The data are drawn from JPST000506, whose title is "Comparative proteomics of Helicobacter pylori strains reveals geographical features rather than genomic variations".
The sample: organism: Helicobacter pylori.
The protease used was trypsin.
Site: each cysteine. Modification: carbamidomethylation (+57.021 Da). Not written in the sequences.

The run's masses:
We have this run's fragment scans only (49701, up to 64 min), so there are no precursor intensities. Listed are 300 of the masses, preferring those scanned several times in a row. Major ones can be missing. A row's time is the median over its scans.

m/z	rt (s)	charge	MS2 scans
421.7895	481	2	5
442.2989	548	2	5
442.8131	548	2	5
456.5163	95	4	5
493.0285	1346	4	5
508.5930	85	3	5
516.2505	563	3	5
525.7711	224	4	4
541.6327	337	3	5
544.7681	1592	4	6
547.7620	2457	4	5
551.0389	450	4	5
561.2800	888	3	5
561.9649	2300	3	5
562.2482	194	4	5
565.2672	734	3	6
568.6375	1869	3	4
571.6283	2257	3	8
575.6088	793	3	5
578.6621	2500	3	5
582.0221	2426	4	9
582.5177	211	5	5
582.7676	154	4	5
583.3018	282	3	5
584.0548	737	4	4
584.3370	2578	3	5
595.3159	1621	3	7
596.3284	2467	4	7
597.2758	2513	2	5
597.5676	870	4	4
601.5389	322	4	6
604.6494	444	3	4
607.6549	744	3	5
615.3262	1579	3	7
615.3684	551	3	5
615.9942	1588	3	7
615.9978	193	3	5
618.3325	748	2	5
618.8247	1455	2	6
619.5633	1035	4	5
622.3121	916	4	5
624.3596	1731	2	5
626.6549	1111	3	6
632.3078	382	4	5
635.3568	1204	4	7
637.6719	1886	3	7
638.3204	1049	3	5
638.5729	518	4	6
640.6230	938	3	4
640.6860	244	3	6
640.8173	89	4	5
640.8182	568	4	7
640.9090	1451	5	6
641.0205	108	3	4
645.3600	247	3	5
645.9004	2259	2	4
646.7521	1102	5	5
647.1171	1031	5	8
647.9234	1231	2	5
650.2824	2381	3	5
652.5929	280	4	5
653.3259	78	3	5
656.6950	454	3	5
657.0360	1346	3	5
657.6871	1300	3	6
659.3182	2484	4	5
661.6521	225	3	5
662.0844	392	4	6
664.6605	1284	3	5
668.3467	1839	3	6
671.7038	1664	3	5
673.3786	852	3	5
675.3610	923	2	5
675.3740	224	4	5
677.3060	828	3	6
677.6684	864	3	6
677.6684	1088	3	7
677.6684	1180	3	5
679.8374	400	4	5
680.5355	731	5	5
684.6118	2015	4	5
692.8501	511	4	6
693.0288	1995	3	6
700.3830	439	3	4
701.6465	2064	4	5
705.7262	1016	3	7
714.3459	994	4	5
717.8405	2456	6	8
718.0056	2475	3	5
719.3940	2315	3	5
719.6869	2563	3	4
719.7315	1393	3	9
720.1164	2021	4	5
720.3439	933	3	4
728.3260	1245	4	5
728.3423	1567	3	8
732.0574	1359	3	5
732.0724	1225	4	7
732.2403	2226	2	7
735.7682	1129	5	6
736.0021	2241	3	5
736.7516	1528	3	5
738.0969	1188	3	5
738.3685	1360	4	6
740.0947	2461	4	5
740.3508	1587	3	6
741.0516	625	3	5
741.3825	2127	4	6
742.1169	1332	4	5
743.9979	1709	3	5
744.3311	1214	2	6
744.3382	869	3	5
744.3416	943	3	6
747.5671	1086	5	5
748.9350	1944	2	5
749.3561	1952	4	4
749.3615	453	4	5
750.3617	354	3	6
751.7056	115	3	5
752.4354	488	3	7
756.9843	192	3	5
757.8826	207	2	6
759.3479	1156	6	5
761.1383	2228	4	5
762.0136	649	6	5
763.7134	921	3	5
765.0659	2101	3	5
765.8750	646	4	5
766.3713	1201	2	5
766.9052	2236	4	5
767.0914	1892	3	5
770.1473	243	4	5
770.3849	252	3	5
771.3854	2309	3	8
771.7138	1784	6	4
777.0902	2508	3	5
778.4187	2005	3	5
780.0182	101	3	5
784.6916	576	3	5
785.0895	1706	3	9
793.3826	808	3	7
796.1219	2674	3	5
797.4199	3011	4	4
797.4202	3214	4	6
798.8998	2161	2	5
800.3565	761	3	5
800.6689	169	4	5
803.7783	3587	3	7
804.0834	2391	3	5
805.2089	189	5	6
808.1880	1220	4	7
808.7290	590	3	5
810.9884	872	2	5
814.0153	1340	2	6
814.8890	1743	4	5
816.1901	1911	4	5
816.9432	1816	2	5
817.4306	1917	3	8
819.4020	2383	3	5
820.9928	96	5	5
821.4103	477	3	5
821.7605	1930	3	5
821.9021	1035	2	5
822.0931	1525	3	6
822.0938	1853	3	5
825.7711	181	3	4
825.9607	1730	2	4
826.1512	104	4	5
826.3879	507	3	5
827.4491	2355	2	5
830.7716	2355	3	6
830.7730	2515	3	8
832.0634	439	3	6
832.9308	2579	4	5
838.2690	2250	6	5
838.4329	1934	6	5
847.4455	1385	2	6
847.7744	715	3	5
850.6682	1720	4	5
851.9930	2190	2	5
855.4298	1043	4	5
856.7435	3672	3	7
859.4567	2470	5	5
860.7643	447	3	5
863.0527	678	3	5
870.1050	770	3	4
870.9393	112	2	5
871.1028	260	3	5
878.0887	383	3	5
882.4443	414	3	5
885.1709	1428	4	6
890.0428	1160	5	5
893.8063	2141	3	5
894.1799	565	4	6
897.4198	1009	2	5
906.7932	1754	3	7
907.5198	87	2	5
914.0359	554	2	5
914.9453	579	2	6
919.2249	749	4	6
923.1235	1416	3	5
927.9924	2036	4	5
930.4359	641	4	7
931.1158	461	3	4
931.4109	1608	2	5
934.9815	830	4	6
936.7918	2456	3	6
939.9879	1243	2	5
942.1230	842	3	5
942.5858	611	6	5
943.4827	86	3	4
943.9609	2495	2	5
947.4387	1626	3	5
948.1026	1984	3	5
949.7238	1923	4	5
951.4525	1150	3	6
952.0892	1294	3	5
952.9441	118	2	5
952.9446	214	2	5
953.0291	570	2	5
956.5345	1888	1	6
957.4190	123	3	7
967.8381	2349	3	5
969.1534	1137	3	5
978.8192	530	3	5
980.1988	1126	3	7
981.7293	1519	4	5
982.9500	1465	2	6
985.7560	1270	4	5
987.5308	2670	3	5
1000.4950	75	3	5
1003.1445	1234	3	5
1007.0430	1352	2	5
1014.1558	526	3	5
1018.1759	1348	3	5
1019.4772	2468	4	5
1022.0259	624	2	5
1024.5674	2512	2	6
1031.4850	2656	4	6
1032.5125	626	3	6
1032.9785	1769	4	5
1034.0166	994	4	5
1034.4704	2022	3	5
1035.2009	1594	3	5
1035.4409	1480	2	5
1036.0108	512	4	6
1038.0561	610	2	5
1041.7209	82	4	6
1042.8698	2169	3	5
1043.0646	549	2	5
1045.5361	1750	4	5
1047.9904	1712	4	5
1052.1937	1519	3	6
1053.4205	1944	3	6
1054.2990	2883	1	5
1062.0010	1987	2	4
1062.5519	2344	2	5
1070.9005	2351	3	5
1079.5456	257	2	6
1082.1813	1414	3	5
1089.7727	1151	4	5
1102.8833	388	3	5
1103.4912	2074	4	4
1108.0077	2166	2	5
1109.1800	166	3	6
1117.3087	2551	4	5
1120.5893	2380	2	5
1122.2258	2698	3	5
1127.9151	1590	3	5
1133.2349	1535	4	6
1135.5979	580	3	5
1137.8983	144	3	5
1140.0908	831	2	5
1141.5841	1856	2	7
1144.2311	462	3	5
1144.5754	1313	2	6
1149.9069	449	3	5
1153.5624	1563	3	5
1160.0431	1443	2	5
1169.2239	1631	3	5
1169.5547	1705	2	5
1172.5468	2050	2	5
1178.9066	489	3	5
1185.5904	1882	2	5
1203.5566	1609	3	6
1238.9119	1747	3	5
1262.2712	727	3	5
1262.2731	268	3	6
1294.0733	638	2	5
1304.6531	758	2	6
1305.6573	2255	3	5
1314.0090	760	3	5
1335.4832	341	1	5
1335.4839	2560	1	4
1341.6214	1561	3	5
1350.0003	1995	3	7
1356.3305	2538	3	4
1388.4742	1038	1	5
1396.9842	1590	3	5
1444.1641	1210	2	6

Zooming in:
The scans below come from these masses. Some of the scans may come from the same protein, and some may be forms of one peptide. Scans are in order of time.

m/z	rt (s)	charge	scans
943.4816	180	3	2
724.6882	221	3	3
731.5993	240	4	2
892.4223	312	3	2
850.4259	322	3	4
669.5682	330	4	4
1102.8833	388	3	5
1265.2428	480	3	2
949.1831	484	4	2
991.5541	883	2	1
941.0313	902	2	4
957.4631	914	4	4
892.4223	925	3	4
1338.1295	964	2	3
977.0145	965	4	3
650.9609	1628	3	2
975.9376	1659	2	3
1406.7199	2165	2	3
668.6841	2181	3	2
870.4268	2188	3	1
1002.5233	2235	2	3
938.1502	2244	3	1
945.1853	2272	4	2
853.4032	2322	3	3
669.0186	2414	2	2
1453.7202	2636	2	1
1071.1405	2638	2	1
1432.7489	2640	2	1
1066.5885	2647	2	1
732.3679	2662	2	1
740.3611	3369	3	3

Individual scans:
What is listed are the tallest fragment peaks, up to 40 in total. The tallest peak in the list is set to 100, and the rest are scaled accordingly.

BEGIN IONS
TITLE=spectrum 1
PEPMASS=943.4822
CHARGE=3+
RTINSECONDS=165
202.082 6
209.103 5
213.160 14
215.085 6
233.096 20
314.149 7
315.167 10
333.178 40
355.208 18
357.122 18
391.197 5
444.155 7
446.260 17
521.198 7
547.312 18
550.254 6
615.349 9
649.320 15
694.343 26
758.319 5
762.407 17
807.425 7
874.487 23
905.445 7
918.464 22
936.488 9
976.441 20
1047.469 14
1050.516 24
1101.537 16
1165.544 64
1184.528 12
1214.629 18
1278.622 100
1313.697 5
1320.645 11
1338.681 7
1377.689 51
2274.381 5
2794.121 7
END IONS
Explained peaks: 1278.622 y11, 1165.544 y10, 1377.689 y12, 333.178 y3, 694.343 y6, 1050.516 y9, 918.464 b9-18, 547.312 y5, 1214.629 y11-64, 762.407 b7, 446.260 y4, 1101.537 y10-64, 649.320 b6, 213.160 b2, 1320.645 b13-18, 315.167 y3-18, 615.349 internal PFSAIV, 1338.681 b13, 807.425 y7, 1313.697 y12-64
Peptide: LVSSDFISSPFSAIVIDDQIM[Oxidation]TIGEK (0.98)
Source protein: Type I glyceraldehyde-3-phosphate dehydrogenase (gap, A0AAE7P599)

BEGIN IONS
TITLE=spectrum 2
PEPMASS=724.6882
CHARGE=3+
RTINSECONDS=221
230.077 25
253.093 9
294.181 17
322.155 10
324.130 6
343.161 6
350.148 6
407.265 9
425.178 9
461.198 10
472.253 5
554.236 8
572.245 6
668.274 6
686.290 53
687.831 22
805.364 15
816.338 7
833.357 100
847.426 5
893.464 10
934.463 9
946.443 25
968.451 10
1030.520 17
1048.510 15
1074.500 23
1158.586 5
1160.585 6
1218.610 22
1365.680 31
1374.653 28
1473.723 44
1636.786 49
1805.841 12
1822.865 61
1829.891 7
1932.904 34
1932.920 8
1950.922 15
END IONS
Explained peaks: 1365.680 y12, 230.077 b2, 1218.610 y11, 1048.510 y9, 934.463 y8, 1829.891 y16, 343.161 b3, 847.426 y7, 472.253 y4
Peptide: NN[Deamidated]LYGMIFGLNSFDITSHK (0.55); else N[Deamidated]NLYGMIFGLNSFDITSHK (0.35)
The peaks do not settle the modification site.
Source protein: Hemolysin (F7218_05725, A0A1Q2RUL0)

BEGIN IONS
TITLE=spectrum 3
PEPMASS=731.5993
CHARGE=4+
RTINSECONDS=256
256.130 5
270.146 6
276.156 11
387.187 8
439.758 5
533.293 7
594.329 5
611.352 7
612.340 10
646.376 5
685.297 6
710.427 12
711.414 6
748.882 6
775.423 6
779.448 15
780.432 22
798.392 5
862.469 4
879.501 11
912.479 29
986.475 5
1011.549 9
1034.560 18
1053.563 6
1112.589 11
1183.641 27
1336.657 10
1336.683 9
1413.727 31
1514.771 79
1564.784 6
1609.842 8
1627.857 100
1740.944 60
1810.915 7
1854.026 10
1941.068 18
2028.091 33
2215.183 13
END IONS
Explained peaks: 1336.657 y12, 1810.915 y16, 1564.784 y14
Peptide: DTGGSQFFLCFVDLPHLDGEHTVFGK (0.60)
Source protein: Peptidyl-prolyl cis-trans isomerase (ppiA, O25982), if the peptide is right
Looks chimeric with: IALQNAVSVSSLLLTTEATVHEIKEEK/4 at m/z 731.66, with 276.156 y2, 533.293 y4, 611.352 b6, 646.376 y5, 775.423 y6, 912.479 y7, 1011.549 y8, 1112.589 y9, 1413.727 y12, 1514.771 y13, 1627.857 y14, 1740.944 y15, 1854.026 y16, 2028.091 y18

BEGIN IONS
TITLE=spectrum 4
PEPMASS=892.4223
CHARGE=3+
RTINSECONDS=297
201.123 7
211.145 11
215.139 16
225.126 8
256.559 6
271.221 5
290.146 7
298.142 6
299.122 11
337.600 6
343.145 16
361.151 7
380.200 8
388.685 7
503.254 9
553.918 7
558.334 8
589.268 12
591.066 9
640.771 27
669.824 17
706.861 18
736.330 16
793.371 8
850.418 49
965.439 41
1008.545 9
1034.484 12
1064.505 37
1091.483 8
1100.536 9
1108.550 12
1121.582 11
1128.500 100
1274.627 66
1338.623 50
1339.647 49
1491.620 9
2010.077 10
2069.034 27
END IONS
Explained peaks: 1128.500 y9, 1338.623 y11, 850.418 y7, 965.439 y8, 1064.505 y9-64, 669.824 y11^2, 215.139 b2, 736.330 b6, 589.268 b5, 211.145 internal PI, 1100.536 y18-18^2, 503.254 y4, 1091.483 b9-17, 201.123 internal SL, 290.146 y2
Peptide: ITNEMFIQMTQPIYDSLM[Oxidation]NVDR (0.90)
Source protein: Tumor necrosis factor alpha-inducing protein (AM496_06405, A0A0B2EQW6)

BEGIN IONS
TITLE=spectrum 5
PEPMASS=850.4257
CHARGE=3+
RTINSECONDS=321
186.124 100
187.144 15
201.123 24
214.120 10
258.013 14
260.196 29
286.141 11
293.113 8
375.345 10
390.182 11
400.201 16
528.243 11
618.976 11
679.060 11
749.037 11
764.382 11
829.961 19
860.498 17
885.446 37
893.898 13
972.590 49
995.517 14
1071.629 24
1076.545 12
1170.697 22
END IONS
Explained peaks: 186.124 a2, 972.590 y9, 260.196 y2, 1071.629 y10, 1170.697 y11, 400.201 b3, 995.517 y19^2, 214.120 b2
Peptide: NVWCANFNGGMQVVLAGIKDDLK (0.90)
Source protein: Malonyl CoA-acyl carrier protein transacylase (AM496_01155, A0ABD4B7J0)

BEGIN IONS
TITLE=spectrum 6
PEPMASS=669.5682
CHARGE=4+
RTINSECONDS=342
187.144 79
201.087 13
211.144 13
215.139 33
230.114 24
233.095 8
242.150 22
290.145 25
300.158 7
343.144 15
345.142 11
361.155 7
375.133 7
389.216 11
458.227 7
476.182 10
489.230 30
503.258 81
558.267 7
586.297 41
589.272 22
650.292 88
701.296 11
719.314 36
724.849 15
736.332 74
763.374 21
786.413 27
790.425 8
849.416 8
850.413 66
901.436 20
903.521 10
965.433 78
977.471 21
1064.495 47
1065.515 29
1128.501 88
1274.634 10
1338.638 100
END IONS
The same neutral mass as scan 4, at another charge. Shared peaks include that scan's b5, b6, y2, y4, y7, y8, y9 and y11.
Explained peaks: 1338.638 y11, 650.292 y5, 1128.501 y9, 503.258 y4, 187.144 a2, 965.433 y8, 736.332 b6, 850.413 y7, 1064.495 y9-64, 586.297 y5-64, 719.314 b6-17, 215.139 b2, 786.413 y7-64, 290.145 y2, 230.114 internal TQ, 589.272 b5, 242.150 internal IQ, 977.471 b8, 763.374 y6, 901.436 y8-64, 724.849 y12-18^2, 343.144 internal QMT-18, 211.144 internal PI, 345.142 internal TNE, 389.216 y3, 1274.634 y11-64, 476.182 internal TNEM, 849.416 b7, 233.095 internal MT, 375.133 internal NEM, 361.155 internal QMT, 458.227 b4
Peptide: ITNEMFIQMTQPIYDSLM[Oxidation]NVDR (0.99)
Source protein: Tumor necrosis factor alpha-inducing protein (AM496_06405, A0A0B2EQW6)

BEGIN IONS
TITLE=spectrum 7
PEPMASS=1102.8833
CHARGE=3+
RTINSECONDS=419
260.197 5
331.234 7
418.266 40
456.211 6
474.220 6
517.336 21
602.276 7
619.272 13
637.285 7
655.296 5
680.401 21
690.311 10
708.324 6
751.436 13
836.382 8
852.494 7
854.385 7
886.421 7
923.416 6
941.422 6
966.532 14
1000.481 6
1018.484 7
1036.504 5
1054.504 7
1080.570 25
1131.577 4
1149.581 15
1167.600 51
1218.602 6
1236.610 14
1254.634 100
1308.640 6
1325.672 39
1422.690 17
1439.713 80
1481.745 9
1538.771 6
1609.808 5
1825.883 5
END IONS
Explained peaks: nothing assigned
Peptide: none found

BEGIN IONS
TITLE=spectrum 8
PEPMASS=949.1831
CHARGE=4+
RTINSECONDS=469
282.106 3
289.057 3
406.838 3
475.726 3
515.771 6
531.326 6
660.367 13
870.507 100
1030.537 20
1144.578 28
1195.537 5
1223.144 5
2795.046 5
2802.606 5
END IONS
Explained peaks: 870.507 y8, 1144.578 y10, 1030.537 y9, 660.367 y6, 515.771 y9^2, 531.326 y5
Peptide: TTDM[Oxidation]NNMCMFDGYTHYLNLVLVNCPIELSGVR (0.20); else TTDMNNM[Oxidation]CMFDGYTHYLNLVLVNCPIELSGVR (0.20); else TTDMNNMCM[Oxidation]FDGYTHYLNLVLVNCPIELSGVR (0.20)
The peaks do not settle the modification site.
Source protein: Urease accessory protein UreD (F7218_02020, A0A7K1NZ25), if the peptide is right

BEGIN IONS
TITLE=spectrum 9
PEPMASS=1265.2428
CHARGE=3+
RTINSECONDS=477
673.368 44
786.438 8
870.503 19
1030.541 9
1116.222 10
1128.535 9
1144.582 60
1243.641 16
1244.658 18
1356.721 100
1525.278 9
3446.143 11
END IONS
Explained peaks: 1356.721 y12, 1144.582 y10, 870.503 y8, 1243.641 y11, 1030.541 y9
Peptide: TTDMNNMCM[Oxidation]FDGYTHYLNLVLVNCPIELSGVR (0.20); else TTDMNNM[Oxidation]CMFDGYTHYLNLVLVNCPIELSGVR (0.20); else TTDM[Oxidation]NNMCMFDGYTHYLNLVLVNCPIELSGVR (0.20)
The peaks do not settle the modification site.
Source protein: Urease accessory protein UreD (F7218_02020, A0A7K1NZ25), if the peptide is right

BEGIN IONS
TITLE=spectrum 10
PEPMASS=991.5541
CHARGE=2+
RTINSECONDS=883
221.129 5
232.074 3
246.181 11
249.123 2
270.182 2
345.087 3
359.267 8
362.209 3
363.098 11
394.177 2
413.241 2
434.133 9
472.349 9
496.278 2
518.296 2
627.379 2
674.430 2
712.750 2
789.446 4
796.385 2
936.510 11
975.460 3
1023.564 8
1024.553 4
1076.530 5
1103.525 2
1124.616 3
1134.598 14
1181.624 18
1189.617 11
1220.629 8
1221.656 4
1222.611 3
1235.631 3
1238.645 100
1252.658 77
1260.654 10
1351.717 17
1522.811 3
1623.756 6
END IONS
Explained peaks: 1252.658 y11, 1351.717 y12, 221.129 a2, 1235.631 y11-17, 362.209 b3, 796.385 y7, 496.278 y4, 249.123 b2, 518.296 b5, 270.182 internal IVG
Peptide: TFIVGLVPFVIGNETTFK (0.90)
Source protein: HyaD/HybD family hydrogenase maturation endopeptidase (hybD, A0A438PWJ7)
Looks chimeric with: LLGETLGYDNIACSDIGGTSFDMALIVK/3 at m/z 991.82, with 246.181 y2, 359.267 y3, 413.241 b4, 472.349 y4, 674.430 y6, 1076.530 b10, 1181.624 y11, 1189.617 b11, 1238.645 y12, 1260.654 b12

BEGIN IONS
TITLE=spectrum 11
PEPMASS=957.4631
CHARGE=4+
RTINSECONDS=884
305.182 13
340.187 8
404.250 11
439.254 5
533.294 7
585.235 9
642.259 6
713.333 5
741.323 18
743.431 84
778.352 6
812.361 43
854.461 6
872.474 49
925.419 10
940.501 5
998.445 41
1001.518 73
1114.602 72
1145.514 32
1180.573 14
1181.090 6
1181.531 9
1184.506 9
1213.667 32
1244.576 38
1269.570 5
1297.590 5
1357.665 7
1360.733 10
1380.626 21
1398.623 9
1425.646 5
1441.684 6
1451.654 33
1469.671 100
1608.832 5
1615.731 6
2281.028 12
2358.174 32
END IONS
Explained peaks: 1469.671 b13, 743.431 y7, 1001.518 y9, 1114.602 y10, 872.474 y8, 1451.654 b13-18, 2358.174 y21, 1213.667 y11, 1380.626 b12-18, 305.182 y3, 2281.028 b21, 404.250 y4, 1360.733 y12, 925.419 b7, 1398.623 b12, 585.235 internal PPCTE, 1184.506 b10, 340.187 internal EPL, 533.294 y5, 854.461 y8-18, 778.352 b6, 1441.684 a13, 642.259 internal PPCTEG, 1297.590 b11, 439.254 internal PLEV
Peptide: SINYYHFN[Deamidated]GSLTAPPCTEGVAWFVIEEPLEVSAK (0.85)
Source protein: carbonic anhydrase (B0X41_06395, A0AB36KE54)

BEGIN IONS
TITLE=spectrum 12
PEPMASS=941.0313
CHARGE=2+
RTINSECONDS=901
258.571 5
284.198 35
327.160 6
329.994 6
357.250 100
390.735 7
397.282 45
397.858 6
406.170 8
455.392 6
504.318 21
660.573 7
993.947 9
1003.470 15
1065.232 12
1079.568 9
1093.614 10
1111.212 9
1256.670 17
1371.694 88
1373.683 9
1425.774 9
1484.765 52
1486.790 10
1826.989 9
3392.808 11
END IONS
Explained peaks: 357.250 y3, 1371.694 y11, 1484.765 y12, 397.282 b4, 284.198 b3, 504.318 y4, 1256.670 y10, 1093.614 y9, 406.170 internal YNQ
Peptide: GLILLDYNQSFLFPLK (0.90)
Source protein: Tol-Pal system protein TolB (tolB, O25751)

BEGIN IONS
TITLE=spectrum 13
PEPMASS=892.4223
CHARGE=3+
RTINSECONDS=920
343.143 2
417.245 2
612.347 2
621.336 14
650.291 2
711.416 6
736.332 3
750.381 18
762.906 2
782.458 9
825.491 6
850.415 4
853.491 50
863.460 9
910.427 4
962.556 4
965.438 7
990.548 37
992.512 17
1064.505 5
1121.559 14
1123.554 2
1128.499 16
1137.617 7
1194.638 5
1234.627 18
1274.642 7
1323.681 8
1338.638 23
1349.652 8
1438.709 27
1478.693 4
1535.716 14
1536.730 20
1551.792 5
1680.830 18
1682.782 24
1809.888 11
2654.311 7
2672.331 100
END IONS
Same precursor as scan 4, but 10 min later. Shared peaks include that scan's b6, y7, y8, y9 and y11.
Explained peaks: 1338.638 y11, 1128.499 y9, 1274.642 y11-64, 965.438 y8, 1064.505 y9-64, 850.415 y7, 736.332 b6, 650.291 y5
Peptide: ITNEMFIQMTQPIYDSLM[Oxidation]NVDR (0.90)
Source protein: Tumor necrosis factor alpha-inducing protein (AM496_06405, A0A0B2EQW6)
Looks chimeric with: IRDNIVAAHFGEDLEEIEGFLER/3 at m/z 891.45, with 417.245 y3, 612.347 b5, 621.336 y5, 711.416 b6, 750.381 y6, 782.458 b7, 853.491 b8, 863.460 y7, 990.548 b9, 992.512 y8, 1137.617 b10, 1194.638 b11, 1234.627 y10, 1323.681 b12, 1349.652 y11, 1438.709 b13, 1478.693 y12, 1535.716 y13, 1551.792 b14, 1680.830 b15, 1682.782 y14, 1809.888 b16

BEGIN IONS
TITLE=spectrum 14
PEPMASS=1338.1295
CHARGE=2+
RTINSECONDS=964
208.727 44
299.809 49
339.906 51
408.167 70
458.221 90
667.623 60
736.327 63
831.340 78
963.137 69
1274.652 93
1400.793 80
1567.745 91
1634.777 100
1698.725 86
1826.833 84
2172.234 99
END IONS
Explained peaks: 1634.777 y14-64, 1567.745 y13, 458.221 b4, 1826.833 y15, 736.327 b6
Peptide: ITNEMFIQMTQPIYDSLM[Oxidation]NVDR (0.60)
Source protein: Tumor necrosis factor alpha-inducing protein (AM496_06405, A0A0B2EQW6), if the peptide is right

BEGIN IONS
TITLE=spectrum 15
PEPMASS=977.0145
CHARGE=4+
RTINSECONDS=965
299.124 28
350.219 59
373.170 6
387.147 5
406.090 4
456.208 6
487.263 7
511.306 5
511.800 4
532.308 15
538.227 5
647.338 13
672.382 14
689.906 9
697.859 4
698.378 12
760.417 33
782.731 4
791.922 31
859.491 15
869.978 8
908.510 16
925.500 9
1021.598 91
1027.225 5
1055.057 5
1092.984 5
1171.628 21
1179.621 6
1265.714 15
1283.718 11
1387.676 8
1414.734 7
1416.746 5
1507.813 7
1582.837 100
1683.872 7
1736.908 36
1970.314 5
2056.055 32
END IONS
Explained peaks: nothing assigned
Peptide: unknown

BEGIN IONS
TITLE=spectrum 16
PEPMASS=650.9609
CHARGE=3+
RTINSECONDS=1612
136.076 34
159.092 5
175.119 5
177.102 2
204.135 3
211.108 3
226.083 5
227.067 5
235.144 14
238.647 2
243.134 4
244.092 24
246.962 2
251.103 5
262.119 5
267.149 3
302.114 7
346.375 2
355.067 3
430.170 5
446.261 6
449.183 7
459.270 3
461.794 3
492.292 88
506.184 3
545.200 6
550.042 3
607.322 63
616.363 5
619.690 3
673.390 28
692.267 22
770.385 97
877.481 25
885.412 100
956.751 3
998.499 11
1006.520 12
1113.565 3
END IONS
Explained peaks: 885.412 y7, 770.385 y6, 492.292 y4, 607.322 y5, 136.076 Y immonium, 244.092 b2, 692.267 b5, 998.499 y8, 302.114 internal WD, 449.183 internal WDF, 545.200 b4, 226.083 b2-18, 430.170 b3, 227.067 b2-17, 175.119 y1, 159.092 W immonium, 262.119 internal FN
Peptide: DQWDFFNLDYDGFIR (0.99)
Source protein: Methionine--tRNA ligase (metG, P56127)

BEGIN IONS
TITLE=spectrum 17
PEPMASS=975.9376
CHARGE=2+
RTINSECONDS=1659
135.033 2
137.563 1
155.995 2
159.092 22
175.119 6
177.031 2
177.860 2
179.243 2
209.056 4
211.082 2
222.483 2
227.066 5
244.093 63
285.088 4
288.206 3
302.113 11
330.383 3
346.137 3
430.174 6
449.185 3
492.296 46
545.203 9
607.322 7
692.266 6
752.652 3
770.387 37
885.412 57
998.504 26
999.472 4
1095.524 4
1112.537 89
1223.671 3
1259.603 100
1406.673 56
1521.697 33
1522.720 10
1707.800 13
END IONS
Same neutral mass as scan 16, in a different charge state. The peaks in common include that scan's b4, b5, y1, y4, y5, y6, y7 and y8.
Explained peaks: 1259.603 y10, 1112.537 y9, 244.093 b2, 885.412 y7, 1406.673 y11, 492.296 y4, 770.387 y6, 1521.697 y12, 998.504 y8, 159.092 W immonium, 1707.800 y13, 302.113 internal WD, 545.203 b4, 607.322 y5, 692.266 b5, 430.174 b3, 175.119 y1, 227.066 b2-17, 1095.524 y9-17, 449.185 internal WDF, 288.206 y2
Peptide: DQWDFFNLDYDGFIR (0.99)
Source protein: Methionine--tRNA ligase (metG, P56127)

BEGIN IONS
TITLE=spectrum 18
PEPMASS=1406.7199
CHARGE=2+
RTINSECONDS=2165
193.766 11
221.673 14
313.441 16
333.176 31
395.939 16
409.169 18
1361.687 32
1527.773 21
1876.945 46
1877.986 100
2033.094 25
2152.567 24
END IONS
Explained peaks: 1876.945 y17, 1361.687 y12, 333.176 y3
Peptide: LVSSDFISSPFSAIVIDDQIMTIGEK (0.60)
Source protein: Type I glyceraldehyde-3-phosphate dehydrogenase (gap, A0AAE7P599), if the peptide is right

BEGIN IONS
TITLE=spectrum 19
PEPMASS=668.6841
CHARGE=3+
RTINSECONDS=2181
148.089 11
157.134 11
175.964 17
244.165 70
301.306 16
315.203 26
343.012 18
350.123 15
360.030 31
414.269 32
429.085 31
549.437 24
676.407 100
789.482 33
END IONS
Explained peaks: 676.407 y6, 244.165 y2, 789.482 y7, 414.269 y4, 315.203 y3, 157.134 a2
Peptide: ALEQALEEMAEIYVVAPK (0.90)
Source protein: 5'-nucleotidase SurE (surE, A0AB37UYU7)

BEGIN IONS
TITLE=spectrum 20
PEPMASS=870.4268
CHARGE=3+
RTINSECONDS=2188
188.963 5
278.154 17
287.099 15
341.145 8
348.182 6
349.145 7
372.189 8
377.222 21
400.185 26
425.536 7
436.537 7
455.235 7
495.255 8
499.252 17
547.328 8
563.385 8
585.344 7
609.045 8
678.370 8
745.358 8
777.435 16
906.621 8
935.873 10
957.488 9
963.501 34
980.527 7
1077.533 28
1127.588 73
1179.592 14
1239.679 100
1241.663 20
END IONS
Explained peaks: 963.501 y9, 400.185 internal NGEV, 377.222 y3, 278.154 y2, 777.435 y7, 678.370 y6, 745.358 b8, 547.328 y5
Peptide: AGMTLGDVAQSITDATNGEVMGIVMK (0.90)
Source protein: Flagellar hook-associated protein 2 (fliD, P96786)

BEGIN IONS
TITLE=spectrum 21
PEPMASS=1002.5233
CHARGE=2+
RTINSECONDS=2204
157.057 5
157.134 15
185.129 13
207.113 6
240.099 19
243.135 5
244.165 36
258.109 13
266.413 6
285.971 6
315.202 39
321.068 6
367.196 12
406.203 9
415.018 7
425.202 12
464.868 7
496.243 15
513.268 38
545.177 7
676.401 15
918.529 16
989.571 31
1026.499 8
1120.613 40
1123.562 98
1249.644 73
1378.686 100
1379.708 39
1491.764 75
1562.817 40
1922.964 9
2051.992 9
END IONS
The same neutral mass as scan 19, at another charge and at about the same time. Shared peaks include scan 19's y2, y3 and y6.
Explained peaks: 1378.686 y12, 1491.764 y13, 1249.644 y11, 1562.817 y14, 1120.613 y10, 315.202 y3, 513.268 b5, 244.165 y2, 989.571 y9, 240.099 internal EQ-18, 918.529 y8, 157.134 a2, 676.401 y6, 496.243 b5-17, 185.129 b2, 258.109 internal EQ, 425.202 b4-17, 243.135 internal LE
Peptide: ALEQALEEMAEIYVVAPK (0.99)
Source protein: 5'-nucleotidase SurE (surE, A0AB37UYU7)

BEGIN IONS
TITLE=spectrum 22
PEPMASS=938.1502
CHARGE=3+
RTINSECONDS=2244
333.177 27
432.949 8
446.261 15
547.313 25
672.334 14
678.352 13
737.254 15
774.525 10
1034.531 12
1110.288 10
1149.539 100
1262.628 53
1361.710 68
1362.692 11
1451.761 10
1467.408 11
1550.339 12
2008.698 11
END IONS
Compared with scan 1, the neutral mass is about 16.00 Da lighter. Shared peaks include that scan's y3, y4 and y5. Shifted by that mass: that scan's y6 to 678.352, y9 to 1034.531, y10 to 1149.539, y11 to 1262.628, y12 to 1361.710.
Explained peaks: 1149.539 y10, 1361.710 y12, 1262.628 y11, 333.177 y3, 547.313 y5, 446.261 y4, 678.352 y6, 1034.531 y9, 1451.761 b14
Peptide: LVSSDFISSPFSAIVIDDQIMTIGEK (0.90)
Source protein: Type I glyceraldehyde-3-phosphate dehydrogenase (gap, A0AAE7P599)

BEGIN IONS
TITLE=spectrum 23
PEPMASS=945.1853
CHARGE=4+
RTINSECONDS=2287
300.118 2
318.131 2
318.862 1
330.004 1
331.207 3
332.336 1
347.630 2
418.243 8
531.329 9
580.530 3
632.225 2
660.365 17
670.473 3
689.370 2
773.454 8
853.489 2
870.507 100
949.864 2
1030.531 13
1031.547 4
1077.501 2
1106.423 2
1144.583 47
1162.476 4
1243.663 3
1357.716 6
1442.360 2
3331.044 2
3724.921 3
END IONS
Explained peaks: 870.507 y8, 1144.583 y10, 660.365 y6, 1030.531 y9, 531.329 y5, 418.243 y4, 773.454 y7, 331.207 y3, 1243.663 y11, 318.131 b3, 853.489 y8-17, 300.118 b3-18
Peptide: TTDMNNMCMFDGYTHYLNLVLVNCPIELSGVR (0.90)
Source protein: Urease accessory protein UreD (F7218_02020, A0A7K1NZ25)

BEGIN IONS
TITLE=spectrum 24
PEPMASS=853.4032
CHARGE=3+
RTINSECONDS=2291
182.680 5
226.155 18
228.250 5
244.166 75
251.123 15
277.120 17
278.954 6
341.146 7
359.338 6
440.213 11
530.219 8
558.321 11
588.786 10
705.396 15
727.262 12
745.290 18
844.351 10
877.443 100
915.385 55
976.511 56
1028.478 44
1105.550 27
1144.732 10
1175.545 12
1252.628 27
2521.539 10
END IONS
Explained peaks: 877.443 y8, 244.166 y2, 976.511 y9, 915.385 b8, 1028.478 b9, 1252.628 y11, 1105.550 y10, 745.290 b6, 226.155 y2-18, 277.120 internal FE, 705.396 y6, 727.262 b6-18, 1175.545 b10, 440.213 internal PNEV, 558.321 y5, 844.351 b7, 341.146 b3-64
Peptide: EM[Oxidation]QPNEVAIFMFEVGDFSNIPK (0.99)
Source protein: NADH-ubiquinone oxidoreductase subunit E (AA973_05730, A0A024C3Q2)

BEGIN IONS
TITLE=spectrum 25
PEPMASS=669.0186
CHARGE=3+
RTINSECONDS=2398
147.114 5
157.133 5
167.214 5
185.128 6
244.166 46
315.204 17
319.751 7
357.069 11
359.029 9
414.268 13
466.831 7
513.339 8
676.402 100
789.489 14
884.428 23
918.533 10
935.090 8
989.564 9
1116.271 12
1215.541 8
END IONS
Explained peaks: 676.402 y6, 244.166 y2, 884.428 b8, 315.204 y3, 789.489 y7, 414.268 y4, 918.533 y8, 989.564 y9, 1215.541 b11, 513.339 y5, 185.128 b2, 157.133 a2, 147.114 y1
Peptide: ALEQALEEMAEIYVVAPK via the M+1 peak (0.85)
Source protein: 5'-nucleotidase SurE (surE, A0AB37UYU7)

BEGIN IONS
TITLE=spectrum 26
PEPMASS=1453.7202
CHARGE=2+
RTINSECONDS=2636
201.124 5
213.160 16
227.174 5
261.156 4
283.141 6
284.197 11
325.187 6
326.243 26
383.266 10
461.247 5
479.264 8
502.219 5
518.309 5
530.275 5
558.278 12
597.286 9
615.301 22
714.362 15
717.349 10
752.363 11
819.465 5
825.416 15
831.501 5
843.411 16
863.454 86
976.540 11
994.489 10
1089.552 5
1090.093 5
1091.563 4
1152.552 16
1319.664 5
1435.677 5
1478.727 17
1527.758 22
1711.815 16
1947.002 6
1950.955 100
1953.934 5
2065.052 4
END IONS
Explained peaks: 1950.955 y16, 863.454 y7, 615.301 b6, 213.160 internal LV, 843.411 b8, 714.362 b7, 976.540 y8, 717.349 internal PPMMFI, 597.286 b6-18, 283.141 internal PAN, 502.219 b5, 1319.664 y11, 1091.563 y9
Peptide: GVETDLVEIPANWYLDDLPPMMFIK (0.90)
Source protein: Peptidoglycan deacetylase (pgdA, O25080)

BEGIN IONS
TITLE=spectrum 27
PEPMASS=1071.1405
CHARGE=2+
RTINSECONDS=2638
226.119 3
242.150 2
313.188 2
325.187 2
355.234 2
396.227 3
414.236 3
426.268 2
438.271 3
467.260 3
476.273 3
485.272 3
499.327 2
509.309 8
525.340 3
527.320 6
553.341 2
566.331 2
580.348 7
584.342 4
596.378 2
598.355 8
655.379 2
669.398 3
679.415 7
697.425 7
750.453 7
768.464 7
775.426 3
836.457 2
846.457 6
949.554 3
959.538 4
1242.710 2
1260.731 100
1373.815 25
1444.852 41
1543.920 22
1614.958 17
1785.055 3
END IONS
Explained peaks: 1260.731 y11, 1444.852 y13, 1373.815 y12, 1543.920 y14, 1614.958 y15, 598.355 b7, 509.309 b6-18, 580.348 b7-18, 768.464 b9, 750.453 b9-18, 697.425 b8, 679.415 b8-18, 527.320 b6, 396.227 b5-18, 1785.055 y17, 226.119 b3-18, 414.236 b5, 949.554 y8, 355.234 internal ALGL, 836.457 y7, 1242.710 y11-18, 242.150 internal ALG, 499.327 a6
Peptide: ATALGLAVAIPTLIAYNSLLR (0.90)
Source protein: Biopolymer transport protein ExbB (exbB, O25897)

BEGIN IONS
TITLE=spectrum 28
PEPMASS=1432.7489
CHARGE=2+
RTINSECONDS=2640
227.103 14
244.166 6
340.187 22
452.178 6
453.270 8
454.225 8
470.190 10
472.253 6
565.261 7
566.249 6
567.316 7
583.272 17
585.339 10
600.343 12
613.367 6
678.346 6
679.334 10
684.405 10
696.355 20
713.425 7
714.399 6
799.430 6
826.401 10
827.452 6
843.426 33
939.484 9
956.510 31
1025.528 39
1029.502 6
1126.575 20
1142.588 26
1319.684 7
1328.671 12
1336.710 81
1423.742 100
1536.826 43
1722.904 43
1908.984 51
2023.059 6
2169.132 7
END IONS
Explained peaks: 1423.742 y13, 1336.710 y12, 1908.984 y16, 1536.826 y14, 1722.904 y15, 1025.528 y9, 843.426 b7, 956.510 b8, 1142.588 b9, 340.187 internal PEI, 1126.575 y10, 696.355 b6, 583.272 b5, 227.103 internal PE, 1328.671 b10, 600.343 internal PEIIF, 585.339 y5, 684.405 y6, 826.401 b7-17, 679.334 b6-17, 470.190 b4, 939.484 b8-17, 453.270 internal PEII, 713.425 internal PEIIFI, 1319.684 y12-17, 565.261 b5-18, 2169.132 y18, 452.178 b4-18, 799.430 y7, 566.249 b5-17, 472.253 y4, 244.166 y2, 678.346 b6-18
Peptide: ENPEIIFIWWISPLTPEDVLNNPK (0.99)
Source protein: a variant or close relative of ABC transporter substrate-binding protein (HG562_07875, A0AAE7TS00)

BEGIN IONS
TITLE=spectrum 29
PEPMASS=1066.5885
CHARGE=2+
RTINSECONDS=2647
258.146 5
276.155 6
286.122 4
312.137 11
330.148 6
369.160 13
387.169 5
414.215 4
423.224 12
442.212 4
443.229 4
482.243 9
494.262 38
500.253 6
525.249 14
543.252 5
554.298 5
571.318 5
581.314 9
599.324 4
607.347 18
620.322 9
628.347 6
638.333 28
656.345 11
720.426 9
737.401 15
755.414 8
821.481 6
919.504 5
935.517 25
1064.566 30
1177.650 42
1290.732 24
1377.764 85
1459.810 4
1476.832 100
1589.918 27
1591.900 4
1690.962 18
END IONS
Explained peaks: 1476.832 y13, 1377.764 y12, 1177.650 y10, 494.262 y4, 1064.566 y9, 638.333 b7-18, 1589.918 y14, 935.517 y8, 1290.732 y11, 1690.962 y15, 607.347 y5, 737.401 b8-18, 525.249 b6-18, 423.224 y3, 656.345 b7, 312.137 internal PMT-18, 720.426 y6, 755.414 b8, 628.347 a7, 330.148 internal PMT, 821.481 y7, 276.155 y2, 258.146 y2-18, 387.169 internal GPMT, 286.122 internal GPM, 443.229 internal PMTI, 442.212 b5, 414.215 a5, 1459.810 y13-17
Peptide: GVGPMTIVSLLENTLIAFEK (0.99)
Source protein: Bifunctional protein FolD (folD, A0A7K1P0P8)

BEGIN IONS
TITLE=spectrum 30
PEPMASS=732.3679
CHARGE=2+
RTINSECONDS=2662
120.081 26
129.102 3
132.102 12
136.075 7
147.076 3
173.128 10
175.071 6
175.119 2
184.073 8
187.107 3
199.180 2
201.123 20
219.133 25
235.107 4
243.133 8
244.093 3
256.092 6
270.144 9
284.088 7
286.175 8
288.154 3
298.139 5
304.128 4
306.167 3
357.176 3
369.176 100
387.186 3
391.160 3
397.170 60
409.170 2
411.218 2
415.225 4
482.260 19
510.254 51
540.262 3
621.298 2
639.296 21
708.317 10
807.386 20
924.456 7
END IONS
Explained peaks: 369.176 a4, 397.170 b4, 510.254 b5, 120.081 F immonium, 219.133 y2, 639.296 b6, 807.386 b8-18, 201.123 y2-18, 482.260 a5, 132.102 y1, 708.317 b7-18, 286.175 internal SVV, 243.133 internal IE, 924.456 b9, 284.088 b3, 175.071 internal SS, 256.092 a3, 235.107 internal FS, 540.262 y5, 187.107 internal SV, 306.167 y3, 147.076 internal SS-28, 288.154 y3-18, 409.170 internal FSSS
Peptide: [Gln->pyro-Glu]-QGDIIESVVFSSSL (0.99)
Source protein: Peptidyl-prolyl cis-trans isomerase (ppiA, O25982)

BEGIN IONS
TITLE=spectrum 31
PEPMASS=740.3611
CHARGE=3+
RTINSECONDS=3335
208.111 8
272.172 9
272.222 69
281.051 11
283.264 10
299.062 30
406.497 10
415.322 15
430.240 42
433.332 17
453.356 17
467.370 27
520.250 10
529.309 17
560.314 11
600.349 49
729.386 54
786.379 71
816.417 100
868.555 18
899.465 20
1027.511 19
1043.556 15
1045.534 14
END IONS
Explained peaks: 786.379 y6, 899.465 y7, 1027.511 y8, 1045.534 y18^2
Peptide: EGEIDFMLSVAQISYNQFK (0.60)
Source protein: 2-oxoglutarate-acceptor oxidoreductase subunitOorC (HPATCC43504_00788, A0AAD1DCR5), if the peptide is right
Looks chimeric with: IITTVLQVISNVIDYNMNISEAVSAPR/4 at m/z 740.90, with 272.172 y2, 430.240 y4, 529.309 y5, 600.349 y6, 729.386 y7, 816.417 y8, 868.555 b8

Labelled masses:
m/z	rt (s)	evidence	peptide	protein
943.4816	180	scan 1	LVSSDFISSPFSAIVIDDQIM[Oxidation]TIGEK	gap
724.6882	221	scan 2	NN[Deamidated]LYGMIFGLNSFDITSHK (site uncertain)	Hemolysin (A0A1Q2RUL0)
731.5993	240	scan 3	DTGGSQFFLCFVDLPHLDGEHTVFGK (uncertain)	ppiA, if the peptide is right
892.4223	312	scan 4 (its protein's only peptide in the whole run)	ITNEMFIQMTQPIYDSLM[Oxidation]NVDR	Tumor necrosis factor alpha-inducing protein (A0A0B2EQW6) (rests on one peptide)
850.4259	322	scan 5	NVWCANFNGGMQVVLAGIKDDLK	Malonyl CoA-acyl carrier protein transacylase (A0ABD4B7J0)
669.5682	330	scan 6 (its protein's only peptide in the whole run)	ITNEMFIQMTQPIYDSLM[Oxidation]NVDR	Tumor necrosis factor alpha-inducing protein (A0A0B2EQW6) (rests on one peptide)
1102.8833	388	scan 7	unlabelled	-
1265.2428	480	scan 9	TTDMNNMCM[Oxidation]FDGYTHYLNLVLVNCPIELSGVR (only a guess)	Urease accessory protein UreD (A0A7K1NZ25), if the peptide is right
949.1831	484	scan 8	TTDM[Oxidation]NNMCMFDGYTHYLNLVLVNCPIELSGVR (only a guess)	Urease accessory protein UreD (A0A7K1NZ25), if the peptide is right
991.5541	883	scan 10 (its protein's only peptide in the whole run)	TFIVGLVPFVIGNETTFK	hybD (rests on one peptide)
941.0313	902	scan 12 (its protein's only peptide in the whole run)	GLILLDYNQSFLFPLK	tolB (rests on one peptide)
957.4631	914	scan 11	SINYYHFN[Deamidated]GSLTAPPCTEGVAWFVIEEPLEVSAK	carbonic anhydrase (A0AB36KE54)
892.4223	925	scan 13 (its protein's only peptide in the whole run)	ITNEMFIQMTQPIYDSLM[Oxidation]NVDR	Tumor necrosis factor alpha-inducing protein (A0A0B2EQW6) (rests on one peptide)
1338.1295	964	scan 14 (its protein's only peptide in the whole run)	ITNEMFIQMTQPIYDSLM[Oxidation]NVDR (uncertain)	Tumor necrosis factor alpha-inducing protein (A0A0B2EQW6), if the peptide is right (rests on one peptide)
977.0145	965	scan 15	unlabelled	-
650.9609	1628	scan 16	DQWDFFNLDYDGFIR	metG
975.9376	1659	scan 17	DQWDFFNLDYDGFIR	metG
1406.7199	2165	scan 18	LVSSDFISSPFSAIVIDDQIMTIGEK (uncertain)	gap, if the peptide is right
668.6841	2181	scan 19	ALEQALEEMAEIYVVAPK	surE
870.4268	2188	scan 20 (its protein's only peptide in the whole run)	AGMTLGDVAQSITDATNGEVMGIVMK	fliD (rests on one peptide)
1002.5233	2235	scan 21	ALEQALEEMAEIYVVAPK	surE
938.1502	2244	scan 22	LVSSDFISSPFSAIVIDDQIMTIGEK	gap
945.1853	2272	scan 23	TTDMNNMCMFDGYTHYLNLVLVNCPIELSGVR	Urease accessory protein UreD (A0A7K1NZ25)
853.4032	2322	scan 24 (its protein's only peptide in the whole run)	EM[Oxidation]QPNEVAIFMFEVGDFSNIPK	NADH-ubiquinone oxidoreductase subunit E (A0A024C3Q2) (rests on one peptide)
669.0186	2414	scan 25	ALEQALEEMAEIYVVAPK via the M+1 peak	surE
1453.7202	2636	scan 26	GVETDLVEIPANWYLDDLPPMMFIK	pgdA
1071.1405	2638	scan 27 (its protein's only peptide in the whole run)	ATALGLAVAIPTLIAYNSLLR	exbB (rests on one peptide)
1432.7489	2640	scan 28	ENPEIIFIWWISPLTPEDVLNNPK	a variant or close relative of ABC transporter substrate-binding protein (A0AAE7TS00)
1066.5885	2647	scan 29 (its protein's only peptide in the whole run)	GVGPMTIVSLLENTLIAFEK	folD (rests on one peptide)
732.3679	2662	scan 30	[Gln->pyro-Glu]-QGDIIESVVFSSSL	ppiA
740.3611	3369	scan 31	EGEIDFMLSVAQISYNQFK (uncertain)	2-oxoglutarate-acceptor oxidoreductase subunitOorC (A0AAD1DCR5), if the peptide is right